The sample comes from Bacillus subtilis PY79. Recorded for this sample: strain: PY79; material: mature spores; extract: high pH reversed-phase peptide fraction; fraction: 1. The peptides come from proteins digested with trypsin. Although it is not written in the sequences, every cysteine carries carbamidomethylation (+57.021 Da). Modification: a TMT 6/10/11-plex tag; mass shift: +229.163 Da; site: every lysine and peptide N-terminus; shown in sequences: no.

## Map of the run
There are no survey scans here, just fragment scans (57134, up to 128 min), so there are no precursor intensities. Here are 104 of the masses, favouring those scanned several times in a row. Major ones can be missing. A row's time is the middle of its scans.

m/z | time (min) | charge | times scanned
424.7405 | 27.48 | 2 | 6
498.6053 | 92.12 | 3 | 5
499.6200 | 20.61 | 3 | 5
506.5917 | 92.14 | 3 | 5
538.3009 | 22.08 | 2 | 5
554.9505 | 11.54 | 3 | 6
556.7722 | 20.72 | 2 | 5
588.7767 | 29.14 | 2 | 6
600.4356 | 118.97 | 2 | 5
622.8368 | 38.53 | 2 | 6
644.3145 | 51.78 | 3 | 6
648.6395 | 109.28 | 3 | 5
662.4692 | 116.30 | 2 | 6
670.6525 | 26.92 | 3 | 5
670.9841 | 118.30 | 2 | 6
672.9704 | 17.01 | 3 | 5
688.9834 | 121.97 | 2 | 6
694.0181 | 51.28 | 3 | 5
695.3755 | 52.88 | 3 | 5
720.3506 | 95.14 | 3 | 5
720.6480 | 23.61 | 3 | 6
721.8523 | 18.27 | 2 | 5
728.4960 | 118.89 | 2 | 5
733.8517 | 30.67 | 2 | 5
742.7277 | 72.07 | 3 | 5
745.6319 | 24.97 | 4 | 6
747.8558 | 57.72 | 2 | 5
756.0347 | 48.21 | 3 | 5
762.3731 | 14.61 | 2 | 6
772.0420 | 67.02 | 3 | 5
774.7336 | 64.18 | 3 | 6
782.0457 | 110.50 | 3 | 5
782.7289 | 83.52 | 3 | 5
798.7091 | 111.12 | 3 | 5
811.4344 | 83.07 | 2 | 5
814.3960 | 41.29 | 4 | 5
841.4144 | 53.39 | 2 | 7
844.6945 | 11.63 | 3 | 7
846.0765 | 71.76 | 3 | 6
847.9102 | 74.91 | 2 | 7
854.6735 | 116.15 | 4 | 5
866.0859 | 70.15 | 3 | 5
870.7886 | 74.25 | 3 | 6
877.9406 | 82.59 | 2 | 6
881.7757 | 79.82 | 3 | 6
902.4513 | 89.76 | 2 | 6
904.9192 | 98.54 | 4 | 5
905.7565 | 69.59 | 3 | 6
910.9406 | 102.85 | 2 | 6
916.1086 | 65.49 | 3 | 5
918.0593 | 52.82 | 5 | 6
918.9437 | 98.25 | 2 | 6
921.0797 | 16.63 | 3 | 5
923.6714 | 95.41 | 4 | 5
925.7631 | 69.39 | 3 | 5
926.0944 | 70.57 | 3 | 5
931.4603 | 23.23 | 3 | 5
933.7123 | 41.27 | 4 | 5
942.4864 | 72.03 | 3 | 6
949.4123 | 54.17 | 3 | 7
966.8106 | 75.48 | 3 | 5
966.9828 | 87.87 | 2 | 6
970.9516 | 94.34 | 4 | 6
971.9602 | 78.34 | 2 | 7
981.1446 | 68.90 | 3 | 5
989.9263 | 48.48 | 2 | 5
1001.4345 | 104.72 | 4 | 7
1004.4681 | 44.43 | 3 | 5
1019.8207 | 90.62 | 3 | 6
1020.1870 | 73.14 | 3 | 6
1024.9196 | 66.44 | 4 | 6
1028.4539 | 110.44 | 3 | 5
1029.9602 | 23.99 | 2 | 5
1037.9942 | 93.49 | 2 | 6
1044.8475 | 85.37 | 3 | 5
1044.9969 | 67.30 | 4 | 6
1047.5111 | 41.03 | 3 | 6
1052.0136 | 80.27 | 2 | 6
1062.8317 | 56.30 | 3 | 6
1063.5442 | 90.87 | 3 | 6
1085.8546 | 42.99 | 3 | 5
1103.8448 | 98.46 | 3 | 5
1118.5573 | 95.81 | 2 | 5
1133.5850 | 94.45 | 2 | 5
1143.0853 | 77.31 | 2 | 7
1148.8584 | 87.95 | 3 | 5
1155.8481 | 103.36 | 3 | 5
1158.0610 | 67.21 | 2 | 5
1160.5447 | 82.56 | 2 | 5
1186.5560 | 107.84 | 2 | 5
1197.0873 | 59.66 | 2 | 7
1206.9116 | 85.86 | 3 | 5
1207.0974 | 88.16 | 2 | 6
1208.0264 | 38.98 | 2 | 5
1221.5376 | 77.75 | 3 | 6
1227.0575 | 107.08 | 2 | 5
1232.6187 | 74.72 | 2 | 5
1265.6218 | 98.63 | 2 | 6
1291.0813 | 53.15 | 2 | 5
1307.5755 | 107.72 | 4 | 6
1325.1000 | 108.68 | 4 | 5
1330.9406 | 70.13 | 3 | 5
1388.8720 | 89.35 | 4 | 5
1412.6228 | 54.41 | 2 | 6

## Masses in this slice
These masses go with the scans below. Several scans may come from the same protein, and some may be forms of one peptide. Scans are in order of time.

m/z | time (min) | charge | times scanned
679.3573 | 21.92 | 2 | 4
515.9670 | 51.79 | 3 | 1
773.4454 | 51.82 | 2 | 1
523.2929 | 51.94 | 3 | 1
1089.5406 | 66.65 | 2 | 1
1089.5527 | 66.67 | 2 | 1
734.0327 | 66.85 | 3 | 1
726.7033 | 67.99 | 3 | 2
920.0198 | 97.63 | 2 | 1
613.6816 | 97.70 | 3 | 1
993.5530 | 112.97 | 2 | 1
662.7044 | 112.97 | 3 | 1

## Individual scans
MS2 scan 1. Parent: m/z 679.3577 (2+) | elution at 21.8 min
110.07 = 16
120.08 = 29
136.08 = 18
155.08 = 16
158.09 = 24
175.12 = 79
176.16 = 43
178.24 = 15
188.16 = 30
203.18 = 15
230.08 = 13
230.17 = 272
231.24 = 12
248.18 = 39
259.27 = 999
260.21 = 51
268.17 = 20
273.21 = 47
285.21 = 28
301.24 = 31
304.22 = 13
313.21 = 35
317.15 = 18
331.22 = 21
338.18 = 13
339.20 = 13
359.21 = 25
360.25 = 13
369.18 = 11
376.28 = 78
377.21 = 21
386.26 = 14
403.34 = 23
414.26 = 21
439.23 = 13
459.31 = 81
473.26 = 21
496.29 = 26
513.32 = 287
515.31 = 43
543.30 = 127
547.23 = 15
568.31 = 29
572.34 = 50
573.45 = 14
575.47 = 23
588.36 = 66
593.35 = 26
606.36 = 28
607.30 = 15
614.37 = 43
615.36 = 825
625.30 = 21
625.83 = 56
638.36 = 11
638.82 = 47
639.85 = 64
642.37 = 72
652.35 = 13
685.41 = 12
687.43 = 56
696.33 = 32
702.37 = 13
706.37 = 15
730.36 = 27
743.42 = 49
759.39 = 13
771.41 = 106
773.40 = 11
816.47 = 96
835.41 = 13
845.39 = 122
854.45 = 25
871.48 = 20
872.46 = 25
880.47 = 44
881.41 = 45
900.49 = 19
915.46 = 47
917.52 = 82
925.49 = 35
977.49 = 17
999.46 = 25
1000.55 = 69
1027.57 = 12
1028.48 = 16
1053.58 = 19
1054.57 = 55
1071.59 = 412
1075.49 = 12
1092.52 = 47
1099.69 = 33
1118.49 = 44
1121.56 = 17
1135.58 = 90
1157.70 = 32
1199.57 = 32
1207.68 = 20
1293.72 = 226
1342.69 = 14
Top candidate: M[+15.9949]TEVEM[+15.9949]K
Confidence: good, 90%
Protein: Putative nitrogen fixation protein YutI (yutI, O32119)
Fragment ions: tag ion 230.17 | b3-64 543.30 | b5-64 771.41 | y5-64 816.47 | y6-64 917.52 | y2-64 459.31 | y1 376.28 | b4-64 642.37 | y3-64 588.36 | y4-64 687.43 | y5 880.47 | b2-64 414.26 | b1 377.21 | b3 607.30 | b4 706.37 | y3 652.35 | b5 835.41
Likely also present: ENAGEDPGLAR (2+, m/z 679.34): y1 175.12 | b2 473.26 | y5 513.32 | b5 730.36 | b6 845.39 | b8 999.46

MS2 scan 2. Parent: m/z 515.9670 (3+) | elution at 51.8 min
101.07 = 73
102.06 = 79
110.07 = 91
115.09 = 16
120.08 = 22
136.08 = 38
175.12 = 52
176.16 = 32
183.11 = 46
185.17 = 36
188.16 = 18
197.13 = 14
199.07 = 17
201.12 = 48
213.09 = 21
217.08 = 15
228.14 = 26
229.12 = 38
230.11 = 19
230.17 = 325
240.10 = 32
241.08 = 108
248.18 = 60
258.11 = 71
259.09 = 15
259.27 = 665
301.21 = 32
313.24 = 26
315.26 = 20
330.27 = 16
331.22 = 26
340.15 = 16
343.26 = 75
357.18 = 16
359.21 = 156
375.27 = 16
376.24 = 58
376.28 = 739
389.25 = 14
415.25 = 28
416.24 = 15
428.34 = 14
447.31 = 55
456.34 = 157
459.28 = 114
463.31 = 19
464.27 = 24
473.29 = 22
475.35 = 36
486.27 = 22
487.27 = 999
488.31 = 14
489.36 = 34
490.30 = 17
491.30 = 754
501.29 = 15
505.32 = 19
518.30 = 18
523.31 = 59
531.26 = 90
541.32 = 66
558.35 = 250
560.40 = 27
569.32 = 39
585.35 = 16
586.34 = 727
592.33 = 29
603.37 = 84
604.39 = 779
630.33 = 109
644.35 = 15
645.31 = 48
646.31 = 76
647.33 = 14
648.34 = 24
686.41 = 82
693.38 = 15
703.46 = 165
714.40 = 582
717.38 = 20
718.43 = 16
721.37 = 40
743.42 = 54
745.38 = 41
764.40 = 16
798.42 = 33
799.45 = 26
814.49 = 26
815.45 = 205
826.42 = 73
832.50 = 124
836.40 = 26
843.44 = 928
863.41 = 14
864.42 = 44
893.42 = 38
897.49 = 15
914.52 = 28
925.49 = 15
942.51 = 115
Top candidate: EQVQEVLDK
Confidence: firm, 99%
Protein: Putative nitrogen fixation protein YutI (yutI, O32119)
Fragment ions: b2 487.27 | b5 843.44 | y3 604.39 | y2 491.30 | y1 376.28 | b3 586.34 | b4 714.40 | tag ion 230.17 | a3 558.35 | a5 815.45 | y4 703.46 | b1 359.21 | y5 832.50 | b6 942.51 | a2 459.28 | a4 686.41 | imm(E) 102.06 | imm(Q) 101.07 | b5-17 826.42 | internal-QE 258.11 | internal-EV-28 201.12 | b3-17 569.32 | internal-EV 229.12 | internal-QE-18 240.10 | a6 914.52 | a1 331.22 | internal-QV 228.14 | y5-18 814.49 | y2-18 473.29 | internal-QE-28 230.11 | internal-VQE 357.18 | b6-17 925.49

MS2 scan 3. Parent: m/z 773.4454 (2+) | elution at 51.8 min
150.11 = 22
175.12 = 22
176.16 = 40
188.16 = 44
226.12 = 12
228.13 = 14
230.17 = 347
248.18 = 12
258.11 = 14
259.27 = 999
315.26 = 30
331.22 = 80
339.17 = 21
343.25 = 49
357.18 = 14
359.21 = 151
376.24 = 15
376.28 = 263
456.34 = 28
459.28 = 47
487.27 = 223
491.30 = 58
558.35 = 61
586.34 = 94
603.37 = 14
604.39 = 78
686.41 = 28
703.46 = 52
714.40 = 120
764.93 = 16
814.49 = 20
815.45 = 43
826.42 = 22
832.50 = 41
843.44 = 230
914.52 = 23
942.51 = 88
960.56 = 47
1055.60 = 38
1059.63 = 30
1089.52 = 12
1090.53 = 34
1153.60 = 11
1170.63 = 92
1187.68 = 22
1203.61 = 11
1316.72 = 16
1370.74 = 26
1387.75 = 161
The same neutral mass as scan 2, at another charge and at about the same time. Recurring here: scan 2's b4, b5, b6, y1, y2, y3, y4 and y5.
Top candidate: EQVQEVLDK
Confidence: firm, 99%
Protein: Putative nitrogen fixation protein YutI (yutI, O32119)
Fragment ions: tag ion 230.17 | y1 376.28 | b5 843.44 | b2 487.27 | b1 359.21 | b4 714.40 | b3 586.34 | b8 1170.63 | b6 942.51 | a1 331.22 | y3 604.39 | a3 558.35 | y2 491.30 | y4 703.46 | a2 459.28 | y6 960.56 | a5 815.45 | y5 832.50 | b7 1055.60 | y7 1059.63 | a4 686.41 | a6 914.52 | y8 1187.68 | b5-17 826.42 | internal-VQE-18 339.17 | y5-18 814.49 | precursor-17^2+ 764.93 | internal-QE 258.11 | internal-VQE 357.18 | internal-QV 228.13 | b8-17 1153.60

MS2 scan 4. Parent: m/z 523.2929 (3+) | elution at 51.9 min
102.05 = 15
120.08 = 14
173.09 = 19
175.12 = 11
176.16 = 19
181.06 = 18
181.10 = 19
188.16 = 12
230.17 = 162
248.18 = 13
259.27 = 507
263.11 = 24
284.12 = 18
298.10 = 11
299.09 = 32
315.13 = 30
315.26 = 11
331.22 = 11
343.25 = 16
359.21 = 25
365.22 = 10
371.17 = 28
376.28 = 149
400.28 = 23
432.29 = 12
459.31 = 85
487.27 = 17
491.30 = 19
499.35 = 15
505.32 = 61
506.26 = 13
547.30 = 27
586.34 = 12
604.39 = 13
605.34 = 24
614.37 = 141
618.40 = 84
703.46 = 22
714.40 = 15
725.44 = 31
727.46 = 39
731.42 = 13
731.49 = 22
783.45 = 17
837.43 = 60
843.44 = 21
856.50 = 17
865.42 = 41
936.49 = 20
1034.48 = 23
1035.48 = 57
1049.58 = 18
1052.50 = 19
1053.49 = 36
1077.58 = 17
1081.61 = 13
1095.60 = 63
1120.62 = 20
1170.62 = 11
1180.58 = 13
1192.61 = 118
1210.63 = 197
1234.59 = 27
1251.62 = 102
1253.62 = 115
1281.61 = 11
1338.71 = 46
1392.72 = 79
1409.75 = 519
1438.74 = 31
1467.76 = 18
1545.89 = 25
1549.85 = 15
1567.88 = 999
Top candidate: EQVQEVLDK plus a sodium ion in place of a proton (+21.982 Da), site not determined
Confidence: tentative, 40%
Alternative assignments: none of these, tentative, 60%
Protein: Putative nitrogen fixation protein YutI (yutI, O32119), if the peptide is right
Fragment ions: precursor 1567.88 | tag ion 230.17 | y1 376.28 | b8 1192.61 | a5 837.43 | b5 865.42 | b1 359.21 | y8^2+ 605.34 | y4 703.46 | y2 491.30 | a7 1049.58 | b2 487.27 | b7 1077.58 | b4 714.40 | imm(E) 102.05 | y7 1081.61 | y3 604.39 | b3 586.34 | a1 331.22

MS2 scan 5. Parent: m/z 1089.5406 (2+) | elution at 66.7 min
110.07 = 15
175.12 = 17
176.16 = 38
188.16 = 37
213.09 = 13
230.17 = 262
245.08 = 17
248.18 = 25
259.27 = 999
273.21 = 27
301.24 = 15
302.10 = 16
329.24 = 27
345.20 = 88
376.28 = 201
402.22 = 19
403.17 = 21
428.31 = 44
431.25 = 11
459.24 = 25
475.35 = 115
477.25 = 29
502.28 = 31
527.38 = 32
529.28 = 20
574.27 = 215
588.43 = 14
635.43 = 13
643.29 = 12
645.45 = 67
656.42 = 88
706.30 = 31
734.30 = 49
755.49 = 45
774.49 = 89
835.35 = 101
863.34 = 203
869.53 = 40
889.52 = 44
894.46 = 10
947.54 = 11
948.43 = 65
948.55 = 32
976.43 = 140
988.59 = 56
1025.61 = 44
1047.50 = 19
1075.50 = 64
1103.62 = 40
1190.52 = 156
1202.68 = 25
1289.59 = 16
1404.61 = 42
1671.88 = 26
Top candidate: DGGDCELVDVDEGIVK
Confidence: good, 90%
Protein: Putative nitrogen fixation protein YutI (yutI, O32119)
Fragment ions: tag ion 230.17 | b4 574.27 | b6 863.34 | y1 376.28 | b9 1190.52 | b7 976.43 | y2 475.35 | a6 835.35 | y5 774.49 | b1 345.20 | y4 645.45 | a7 948.43 | b8 1075.50 | y7 988.59 | b5 734.30 | y6 889.52 | b11 1404.61 | y8 1103.62 | a5 706.30 | b3 459.24 | y9 1202.68 | internal-CEL 403.17 | a8 1047.50 | b2 402.22 | internal-DE 245.08 | b10 1289.59 | internal-DEG 302.10 | y3 588.43 | a3 431.25

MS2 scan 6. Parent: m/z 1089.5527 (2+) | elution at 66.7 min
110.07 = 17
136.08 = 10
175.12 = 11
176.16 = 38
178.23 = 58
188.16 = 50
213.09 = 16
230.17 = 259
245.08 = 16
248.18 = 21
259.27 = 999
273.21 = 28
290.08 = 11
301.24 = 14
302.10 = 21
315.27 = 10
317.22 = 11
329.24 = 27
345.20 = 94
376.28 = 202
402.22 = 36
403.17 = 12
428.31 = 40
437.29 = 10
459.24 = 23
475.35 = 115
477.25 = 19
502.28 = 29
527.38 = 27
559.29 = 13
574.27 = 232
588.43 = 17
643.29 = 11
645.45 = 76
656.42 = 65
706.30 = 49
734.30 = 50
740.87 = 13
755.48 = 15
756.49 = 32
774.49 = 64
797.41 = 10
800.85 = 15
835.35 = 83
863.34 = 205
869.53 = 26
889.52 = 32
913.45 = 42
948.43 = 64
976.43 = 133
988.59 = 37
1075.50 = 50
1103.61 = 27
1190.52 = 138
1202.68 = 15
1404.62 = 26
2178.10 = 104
The same precursor as scan 5 and at about the same time. Recurring here: scan 5's y2, y3, y4, y5, y6, y7, y8 and y9.
Top candidate: DGGDCELVDVDEGIVK
Confidence: firm, 99%
Protein: Putative nitrogen fixation protein YutI (yutI, O32119)
Fragment ions: tag ion 230.17 | b4 574.27 | b6 863.34 | y1 376.28 | b9 1190.52 | b7 976.43 | y2 475.35 | precursor 2178.10 | b1 345.20 | a6 835.35 | y4 645.45 | y5 774.49 | a7 948.43 | b5 734.30 | b8 1075.50 | a5 706.30 | y7 988.59 | b2 402.22 | y5-18 756.49 | y6 889.52 | y8 1103.61 | b11 1404.62 | b3 459.24 | internal-DEG 302.10 | y3 588.43 | internal-DE 245.08 | y9 1202.68 | internal-CEL 403.17 | internal-CE 290.08

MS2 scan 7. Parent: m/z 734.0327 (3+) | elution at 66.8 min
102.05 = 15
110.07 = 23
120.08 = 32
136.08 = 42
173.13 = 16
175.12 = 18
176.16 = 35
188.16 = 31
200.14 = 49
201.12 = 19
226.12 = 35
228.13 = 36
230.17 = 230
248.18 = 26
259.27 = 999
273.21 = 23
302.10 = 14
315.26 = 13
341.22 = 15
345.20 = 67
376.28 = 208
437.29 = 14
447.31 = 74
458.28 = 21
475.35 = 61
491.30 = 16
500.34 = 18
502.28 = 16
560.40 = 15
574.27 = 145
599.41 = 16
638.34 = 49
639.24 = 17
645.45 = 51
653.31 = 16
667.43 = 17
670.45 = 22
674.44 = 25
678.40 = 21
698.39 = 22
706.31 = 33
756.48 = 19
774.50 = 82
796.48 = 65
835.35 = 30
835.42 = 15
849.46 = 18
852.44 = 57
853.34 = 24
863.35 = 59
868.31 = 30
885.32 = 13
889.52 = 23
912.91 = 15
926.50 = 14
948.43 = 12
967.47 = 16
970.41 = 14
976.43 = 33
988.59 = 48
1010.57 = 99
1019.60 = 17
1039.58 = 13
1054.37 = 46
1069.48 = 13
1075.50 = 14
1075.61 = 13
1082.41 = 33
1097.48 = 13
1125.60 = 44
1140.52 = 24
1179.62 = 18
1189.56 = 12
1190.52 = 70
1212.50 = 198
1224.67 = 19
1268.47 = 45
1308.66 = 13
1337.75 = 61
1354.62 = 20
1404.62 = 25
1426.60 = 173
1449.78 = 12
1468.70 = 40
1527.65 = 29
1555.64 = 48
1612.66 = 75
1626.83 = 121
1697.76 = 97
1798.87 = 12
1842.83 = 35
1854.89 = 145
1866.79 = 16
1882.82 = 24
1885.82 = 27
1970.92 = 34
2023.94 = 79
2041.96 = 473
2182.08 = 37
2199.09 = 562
Against scan 6, the neutral mass is about 21.99 Da heavier. Recurring here: that scan's b7, b8, y1, y2, y4, y5, y6 and y7. Moved by the same mass: that scan's b9 to 1212.50, b11 to 1426.60, y8 to 1125.60, y9 to 1224.67.
Top candidate: DGGDCELVDVDEGIVK with a sodium ion in place of a proton (+21.982 Da); the site is not settled
Confidence: good, 90%
Protein: Putative nitrogen fixation protein YutI (yutI, O32119)
Fragment ions: tag ion 230.17 | y1 376.28 | b9 1212.50 | b11 1426.60 | b4 574.27 | y12 1626.83 | y5 774.50 | b13 1612.66 | b1 345.20 | y10 1337.75 | y2 475.35 | b6 863.35 | y4 645.45 | y7 988.59 | b12 1555.64 | y8 1125.60 | b7 976.43 | a6 835.35 | a12 1527.65 | y6 889.52 | y5-18 756.48 | y9 1224.67 | imm(E) 102.05 | internal-DEG 302.10 | b8 1075.50 | a7 948.43 | y11-17 1449.78 | y14 1798.87

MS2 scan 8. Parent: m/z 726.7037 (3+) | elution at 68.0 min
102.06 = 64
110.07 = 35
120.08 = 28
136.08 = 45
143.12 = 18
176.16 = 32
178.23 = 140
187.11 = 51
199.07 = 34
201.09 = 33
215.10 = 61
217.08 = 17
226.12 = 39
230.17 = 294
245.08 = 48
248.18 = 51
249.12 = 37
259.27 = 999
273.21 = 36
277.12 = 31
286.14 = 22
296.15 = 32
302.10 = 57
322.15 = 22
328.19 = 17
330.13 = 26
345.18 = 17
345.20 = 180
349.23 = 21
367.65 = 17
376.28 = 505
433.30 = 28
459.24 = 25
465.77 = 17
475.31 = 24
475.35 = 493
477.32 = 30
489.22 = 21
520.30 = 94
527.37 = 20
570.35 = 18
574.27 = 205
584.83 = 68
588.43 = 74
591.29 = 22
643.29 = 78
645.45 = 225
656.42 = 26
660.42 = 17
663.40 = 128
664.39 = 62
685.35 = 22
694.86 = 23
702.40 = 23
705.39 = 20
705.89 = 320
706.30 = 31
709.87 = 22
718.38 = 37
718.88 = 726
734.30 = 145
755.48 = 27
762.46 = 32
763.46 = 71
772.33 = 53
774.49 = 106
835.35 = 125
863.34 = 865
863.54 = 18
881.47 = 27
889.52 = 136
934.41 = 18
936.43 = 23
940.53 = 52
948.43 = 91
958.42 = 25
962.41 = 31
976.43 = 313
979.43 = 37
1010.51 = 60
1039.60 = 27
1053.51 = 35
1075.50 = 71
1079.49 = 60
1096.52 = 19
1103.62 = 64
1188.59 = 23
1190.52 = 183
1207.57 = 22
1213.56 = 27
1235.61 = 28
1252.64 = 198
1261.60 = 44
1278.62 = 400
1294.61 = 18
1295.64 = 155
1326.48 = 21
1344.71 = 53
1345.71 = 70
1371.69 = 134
Same neutral mass as scan 6, in a different charge state. Shared peaks include scan 6's b9, y1, y2, y3, y4, y5, y6 and y8.
Top candidate: DGGDCELVDVDEGIVK
Confidence: firm, 99%
Protein: Putative nitrogen fixation protein YutI (yutI, O32119)
Fragment ions: b6 863.34 | y1 376.28 | y2 475.35 | b7 976.43 | tag ion 230.17 | y4 645.45 | b4 574.27 | b9 1190.52 | b1 345.20 | b5 734.30 | y6 889.52 | a6 835.35 | y5 774.49 | a7 948.43 | y3 588.43 | b8 1075.50 | y8 1103.62 | imm(E) 102.06 | internal-DEG 302.10 | a5 706.30 | internal-DVD 330.13 | b7-18 958.42 | b3 459.24 | internal-LVD 328.19

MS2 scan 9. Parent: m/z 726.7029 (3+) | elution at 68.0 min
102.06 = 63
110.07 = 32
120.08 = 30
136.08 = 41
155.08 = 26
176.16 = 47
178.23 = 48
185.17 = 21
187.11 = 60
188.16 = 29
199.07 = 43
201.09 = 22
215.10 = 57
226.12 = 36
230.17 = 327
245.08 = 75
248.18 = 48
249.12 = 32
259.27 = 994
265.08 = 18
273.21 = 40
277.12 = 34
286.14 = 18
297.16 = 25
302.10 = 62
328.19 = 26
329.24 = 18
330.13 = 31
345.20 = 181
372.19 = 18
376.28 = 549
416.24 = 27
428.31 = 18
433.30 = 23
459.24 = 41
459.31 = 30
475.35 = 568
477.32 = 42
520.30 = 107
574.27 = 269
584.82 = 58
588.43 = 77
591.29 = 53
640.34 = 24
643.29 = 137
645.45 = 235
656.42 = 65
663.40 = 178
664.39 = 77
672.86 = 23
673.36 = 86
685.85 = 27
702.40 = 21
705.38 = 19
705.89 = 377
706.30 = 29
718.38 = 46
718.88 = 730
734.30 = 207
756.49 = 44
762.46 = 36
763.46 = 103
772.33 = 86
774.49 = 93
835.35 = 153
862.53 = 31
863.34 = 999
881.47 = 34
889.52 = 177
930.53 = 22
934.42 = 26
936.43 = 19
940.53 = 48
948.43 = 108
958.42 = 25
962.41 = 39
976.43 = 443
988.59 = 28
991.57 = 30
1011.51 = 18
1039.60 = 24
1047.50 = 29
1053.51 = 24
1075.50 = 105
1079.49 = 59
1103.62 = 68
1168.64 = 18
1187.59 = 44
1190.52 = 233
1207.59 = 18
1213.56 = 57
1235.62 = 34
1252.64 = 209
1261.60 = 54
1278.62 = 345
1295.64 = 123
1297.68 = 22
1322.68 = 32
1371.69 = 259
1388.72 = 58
Same precursor as scan 8 and at about the same time. The peaks in common include scan 8's b9, y1, y2, y3, y4, y5, y6 and y8.
Top candidate: DGGDCELVDVDEGIVK
Confidence: firm, 99%
Protein: Putative nitrogen fixation protein YutI (yutI, O32119)
Fragment ions: b6 863.34 | y2 475.35 | y1 376.28 | b7 976.43 | tag ion 230.17 | b4 574.27 | y4 645.45 | b9 1190.52 | b5 734.30 | b1 345.20 | y6 889.52 | a6 835.35 | a7 948.43 | b8 1075.50 | y5 774.49 | y3 588.43 | y8 1103.62 | imm(E) 102.06 | internal-DEG 302.10 | y5-18 756.49 | b3 459.24 | internal-DVD 330.13 | a8 1047.50 | a5 706.30 | y7 988.59 | internal-LVD 328.19 | b7-18 958.42

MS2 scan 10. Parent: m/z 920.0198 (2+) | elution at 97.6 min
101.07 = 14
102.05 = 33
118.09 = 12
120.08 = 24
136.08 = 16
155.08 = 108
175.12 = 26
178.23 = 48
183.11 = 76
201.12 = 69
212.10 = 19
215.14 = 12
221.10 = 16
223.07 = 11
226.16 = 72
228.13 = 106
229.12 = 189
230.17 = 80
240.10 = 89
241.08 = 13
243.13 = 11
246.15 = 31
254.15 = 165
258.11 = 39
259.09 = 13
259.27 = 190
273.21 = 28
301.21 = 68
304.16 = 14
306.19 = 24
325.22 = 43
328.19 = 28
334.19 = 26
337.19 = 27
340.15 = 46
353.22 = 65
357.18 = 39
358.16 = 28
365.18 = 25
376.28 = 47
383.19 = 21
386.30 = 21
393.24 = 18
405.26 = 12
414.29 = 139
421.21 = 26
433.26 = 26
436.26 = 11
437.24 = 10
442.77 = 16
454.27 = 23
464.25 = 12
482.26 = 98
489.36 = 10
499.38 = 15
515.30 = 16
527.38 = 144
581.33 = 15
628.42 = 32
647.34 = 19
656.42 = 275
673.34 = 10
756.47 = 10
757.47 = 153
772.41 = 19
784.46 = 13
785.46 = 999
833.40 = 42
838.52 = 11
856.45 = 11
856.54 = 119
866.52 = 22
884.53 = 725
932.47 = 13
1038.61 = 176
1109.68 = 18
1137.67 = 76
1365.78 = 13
Top candidate: ALLEEVPGVVEVEQV
Confidence: firm, 99%
Protein: Putative nitrogen fixation protein YutI (yutI, O32119)
Fragment ions: b5 785.46 | b6 884.53 | b4 656.42 | y2-17 229.12 | b8 1038.61 | internal-VPG 254.15 | a5 757.47 | b3 527.38 | b2 414.29 | a6 856.54 | internal-PG 155.08 | y2-18 228.13 | internal-PGVVE 482.26 | internal-EQ-18 240.10 | tag ion 230.17 | b9 1137.67 | b1 301.21 | internal-VPGV 353.22 | y3-18 357.18 | internal-EQ 258.11 | imm(E) 102.05 | a4 628.42 | y2 246.15 | internal-VVE 328.19 | a1 273.21 | y3-17 358.16 | b6-18 866.52 | a2 386.30 | internal-EVPG 383.19 | a9 1109.68 | internal-PGVVEV 581.33 | a3 499.38 | imm(Q) 101.07 | b11 1365.78 | internal-EE-18 241.08 | internal-EE 259.09 | y1 118.09 | internal-LE-28 215.14 | internal-LE 243.13

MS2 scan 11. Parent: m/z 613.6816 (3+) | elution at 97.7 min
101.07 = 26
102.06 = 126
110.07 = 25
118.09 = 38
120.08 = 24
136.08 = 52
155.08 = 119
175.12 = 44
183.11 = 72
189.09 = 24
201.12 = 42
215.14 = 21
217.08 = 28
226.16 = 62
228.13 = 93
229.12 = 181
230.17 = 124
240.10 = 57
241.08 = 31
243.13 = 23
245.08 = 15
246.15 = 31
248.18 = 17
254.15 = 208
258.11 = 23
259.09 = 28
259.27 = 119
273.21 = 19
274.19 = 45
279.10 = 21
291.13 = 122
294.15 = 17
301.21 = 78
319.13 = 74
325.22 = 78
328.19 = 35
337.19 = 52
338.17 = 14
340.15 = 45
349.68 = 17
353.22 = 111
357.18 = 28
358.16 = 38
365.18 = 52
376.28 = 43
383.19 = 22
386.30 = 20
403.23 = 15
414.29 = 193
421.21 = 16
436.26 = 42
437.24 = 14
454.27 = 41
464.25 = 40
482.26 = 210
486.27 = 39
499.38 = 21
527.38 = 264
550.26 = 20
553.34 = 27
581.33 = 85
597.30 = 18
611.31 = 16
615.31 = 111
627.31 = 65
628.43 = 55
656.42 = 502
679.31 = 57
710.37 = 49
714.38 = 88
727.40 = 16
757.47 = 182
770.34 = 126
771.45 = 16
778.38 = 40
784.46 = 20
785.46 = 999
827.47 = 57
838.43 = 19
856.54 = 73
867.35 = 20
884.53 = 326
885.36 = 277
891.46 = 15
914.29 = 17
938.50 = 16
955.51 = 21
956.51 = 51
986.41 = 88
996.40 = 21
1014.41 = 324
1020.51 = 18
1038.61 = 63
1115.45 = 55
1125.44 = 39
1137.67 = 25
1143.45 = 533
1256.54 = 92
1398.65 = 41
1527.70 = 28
The same neutral mass as scan 10, in a different charge state and at about the same time. Shared peaks include that scan's b3, b4, b5, b6, b8, b9, y1 and y2.
Top candidate: ALLEEVPGVVEVEQV
Confidence: firm, 99%
Protein: Putative nitrogen fixation protein YutI (yutI, O32119)
Fragment ions: b5 785.46 | b4 656.42 | b6 884.53 | b3 527.38 | internal-PGVVE 482.26 | internal-VPG 254.15 | b2 414.29 | a5 757.47 | y2-17 229.12 | imm(E) 102.06 | tag ion 230.17 | internal-VPGV 353.22 | y2-18 228.13 | internal-PGVVEV 581.33 | b1 301.21 | a6 856.54 | b8 1038.61 | a4 628.43 | y3-17 358.16 | y1 118.09 | internal-VVE 328.19 | y2 246.15 | y3-18 357.18 | imm(Q) 101.07 | b9 1137.67 | internal-EVPG 383.19 | a3 499.38 | y9 955.51 | a2 386.30 | a1 273.21

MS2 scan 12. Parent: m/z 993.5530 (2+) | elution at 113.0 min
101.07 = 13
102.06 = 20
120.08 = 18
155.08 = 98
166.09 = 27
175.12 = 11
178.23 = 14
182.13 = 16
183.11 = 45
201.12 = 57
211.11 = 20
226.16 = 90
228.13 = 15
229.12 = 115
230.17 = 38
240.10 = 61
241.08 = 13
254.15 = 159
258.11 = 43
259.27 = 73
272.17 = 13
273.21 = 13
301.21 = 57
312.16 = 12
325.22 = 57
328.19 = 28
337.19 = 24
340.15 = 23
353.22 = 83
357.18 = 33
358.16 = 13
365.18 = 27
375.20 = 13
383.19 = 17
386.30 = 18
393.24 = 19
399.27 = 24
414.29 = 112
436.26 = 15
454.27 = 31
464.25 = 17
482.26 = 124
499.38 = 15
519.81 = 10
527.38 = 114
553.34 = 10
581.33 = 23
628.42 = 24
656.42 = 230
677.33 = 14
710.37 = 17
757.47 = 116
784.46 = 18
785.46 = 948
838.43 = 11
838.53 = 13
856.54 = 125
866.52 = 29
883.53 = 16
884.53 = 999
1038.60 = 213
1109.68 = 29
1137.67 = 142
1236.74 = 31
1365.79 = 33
Relative to scan 10, this peptide measures about 147.07 Da heavier. Shared peaks include scan 10's b2, b3, b4, b5, b6, b8, b9 and b11.
Top candidate: ALLEEVPGVVEVEQVF
Confidence: firm, 99%
Protein: Putative nitrogen fixation protein YutI (yutI, O32119)
Fragment ions: b6 884.53 | b5 785.46 | b4 656.42 | b8 1038.60 | internal-VPG 254.15 | b9 1137.67 | a6 856.54 | internal-PGVVE 482.26 | a5 757.47 | internal-EV 229.12 | b3 527.38 | b2 414.29 | internal-PG 155.08 | internal-VPGV 353.22 | internal-EQ-18 240.10 | internal-EV-28 201.12 | b1 301.21 | internal-EQ 258.11 | tag ion 230.17 | internal-VEQ 357.18 | b11 1365.79 | b10 1236.74 | b6-18 866.52 | a9 1109.68 | internal-VVE 328.19 | y1 166.09 | a4 628.42 | internal-PGVVEV 581.33 | internal-EEV-18 340.15 | internal-EV-18 211.11 | imm(E) 102.06 | a2 386.30 | imm(F) 120.08 | internal-EVPG 383.19 | internal-QV 228.13 | a3 499.38 | y3-18 375.20 | internal-EEV 358.16 | imm(Q) 101.07 | a1 273.21

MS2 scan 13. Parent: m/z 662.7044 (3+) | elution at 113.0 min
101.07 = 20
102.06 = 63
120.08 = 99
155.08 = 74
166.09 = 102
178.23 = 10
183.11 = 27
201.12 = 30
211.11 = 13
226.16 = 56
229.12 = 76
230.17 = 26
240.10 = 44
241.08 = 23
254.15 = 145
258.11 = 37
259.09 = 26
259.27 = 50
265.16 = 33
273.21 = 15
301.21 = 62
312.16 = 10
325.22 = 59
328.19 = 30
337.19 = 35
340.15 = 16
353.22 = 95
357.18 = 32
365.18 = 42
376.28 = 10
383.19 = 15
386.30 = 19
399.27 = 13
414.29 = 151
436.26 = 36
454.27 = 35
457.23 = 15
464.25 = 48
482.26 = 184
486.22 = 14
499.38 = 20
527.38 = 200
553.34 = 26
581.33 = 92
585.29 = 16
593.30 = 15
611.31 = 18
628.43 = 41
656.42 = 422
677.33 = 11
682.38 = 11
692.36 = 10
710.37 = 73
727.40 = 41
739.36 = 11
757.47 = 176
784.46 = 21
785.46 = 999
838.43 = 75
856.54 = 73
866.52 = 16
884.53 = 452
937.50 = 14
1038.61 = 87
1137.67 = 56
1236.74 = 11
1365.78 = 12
The same neutral mass as scan 12, in a different charge state and at about the same time. Shared peaks include that scan's b4, b5, b6, b8, b9, b10, b11 and y1.
Top candidate: ALLEEVPGVVEVEQVF
Confidence: firm, 99%
Protein: Putative nitrogen fixation protein YutI (yutI, O32119)
Fragment ions: b5 785.46 | b6 884.53 | b4 656.42 | b3 527.38 | internal-PGVVE 482.26 | a5 757.47 | b2 414.29 | internal-VPG 254.15 | y1 166.09 | imm(F) 120.08 | internal-VPGV 353.22 | internal-PGVVEV 581.33 | b8 1038.61 | internal-EV 229.12 | internal-PG 155.08 | a6 856.54 | imm(E) 102.06 | b1 301.21 | b9 1137.67 | internal-EQ-18 240.10 | a4 628.43 | internal-EQ 258.11 | y2 265.16 | internal-VEQ 357.18 | internal-VVE 328.19 | internal-EV-28 201.12 | tag ion 230.17 | internal-EE 259.09 | internal-EE-18 241.08 | a3 499.38 | imm(Q) 101.07 | a2 386.30 | b6-18 866.52 | internal-EVPG 383.19 | internal-VEVE 457.23 | a1 273.21 | internal-EVEQ 486.22 | internal-EV-18 211.11 | b11 1365.78 | b10 1236.74

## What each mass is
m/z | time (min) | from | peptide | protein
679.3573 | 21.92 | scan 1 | M[+15.9949]TEVEM[+15.9949]K | yutI
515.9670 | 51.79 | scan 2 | EQVQEVLDK | yutI
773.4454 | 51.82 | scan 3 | EQVQEVLDK | yutI
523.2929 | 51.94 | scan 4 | EQVQEVLDK, carrying a sodium ion in place of a proton (+21.982 Da) at an undetermined site (only a guess) | yutI, if the peptide is right
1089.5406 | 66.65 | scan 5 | DGGDCELVDVDEGIVK | yutI
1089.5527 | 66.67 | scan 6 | DGGDCELVDVDEGIVK | yutI
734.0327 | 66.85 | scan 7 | DGGDCELVDVDEGIVK + a sodium ion in place of a proton (+21.982 Da) (site open) | yutI
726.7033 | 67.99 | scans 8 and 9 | DGGDCELVDVDEGIVK | yutI
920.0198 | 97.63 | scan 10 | ALLEEVPGVVEVEQV | yutI
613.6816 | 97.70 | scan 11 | ALLEEVPGVVEVEQV | yutI
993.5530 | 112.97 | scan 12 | ALLEEVPGVVEVEQVF | yutI
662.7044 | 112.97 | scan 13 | ALLEEVPGVVEVEQVF | yutI

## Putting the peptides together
- Scans 1, 2, 3, 5, 6, 7, 8, 9, 10, 11, 12 and 13: 5 peptides of Putative nitrogen fixation protein YutI (yutI, O32119). These scans cover residues 34-49, 57-72 and 96-111 of its 111 residues. Scan 4 may belong here too.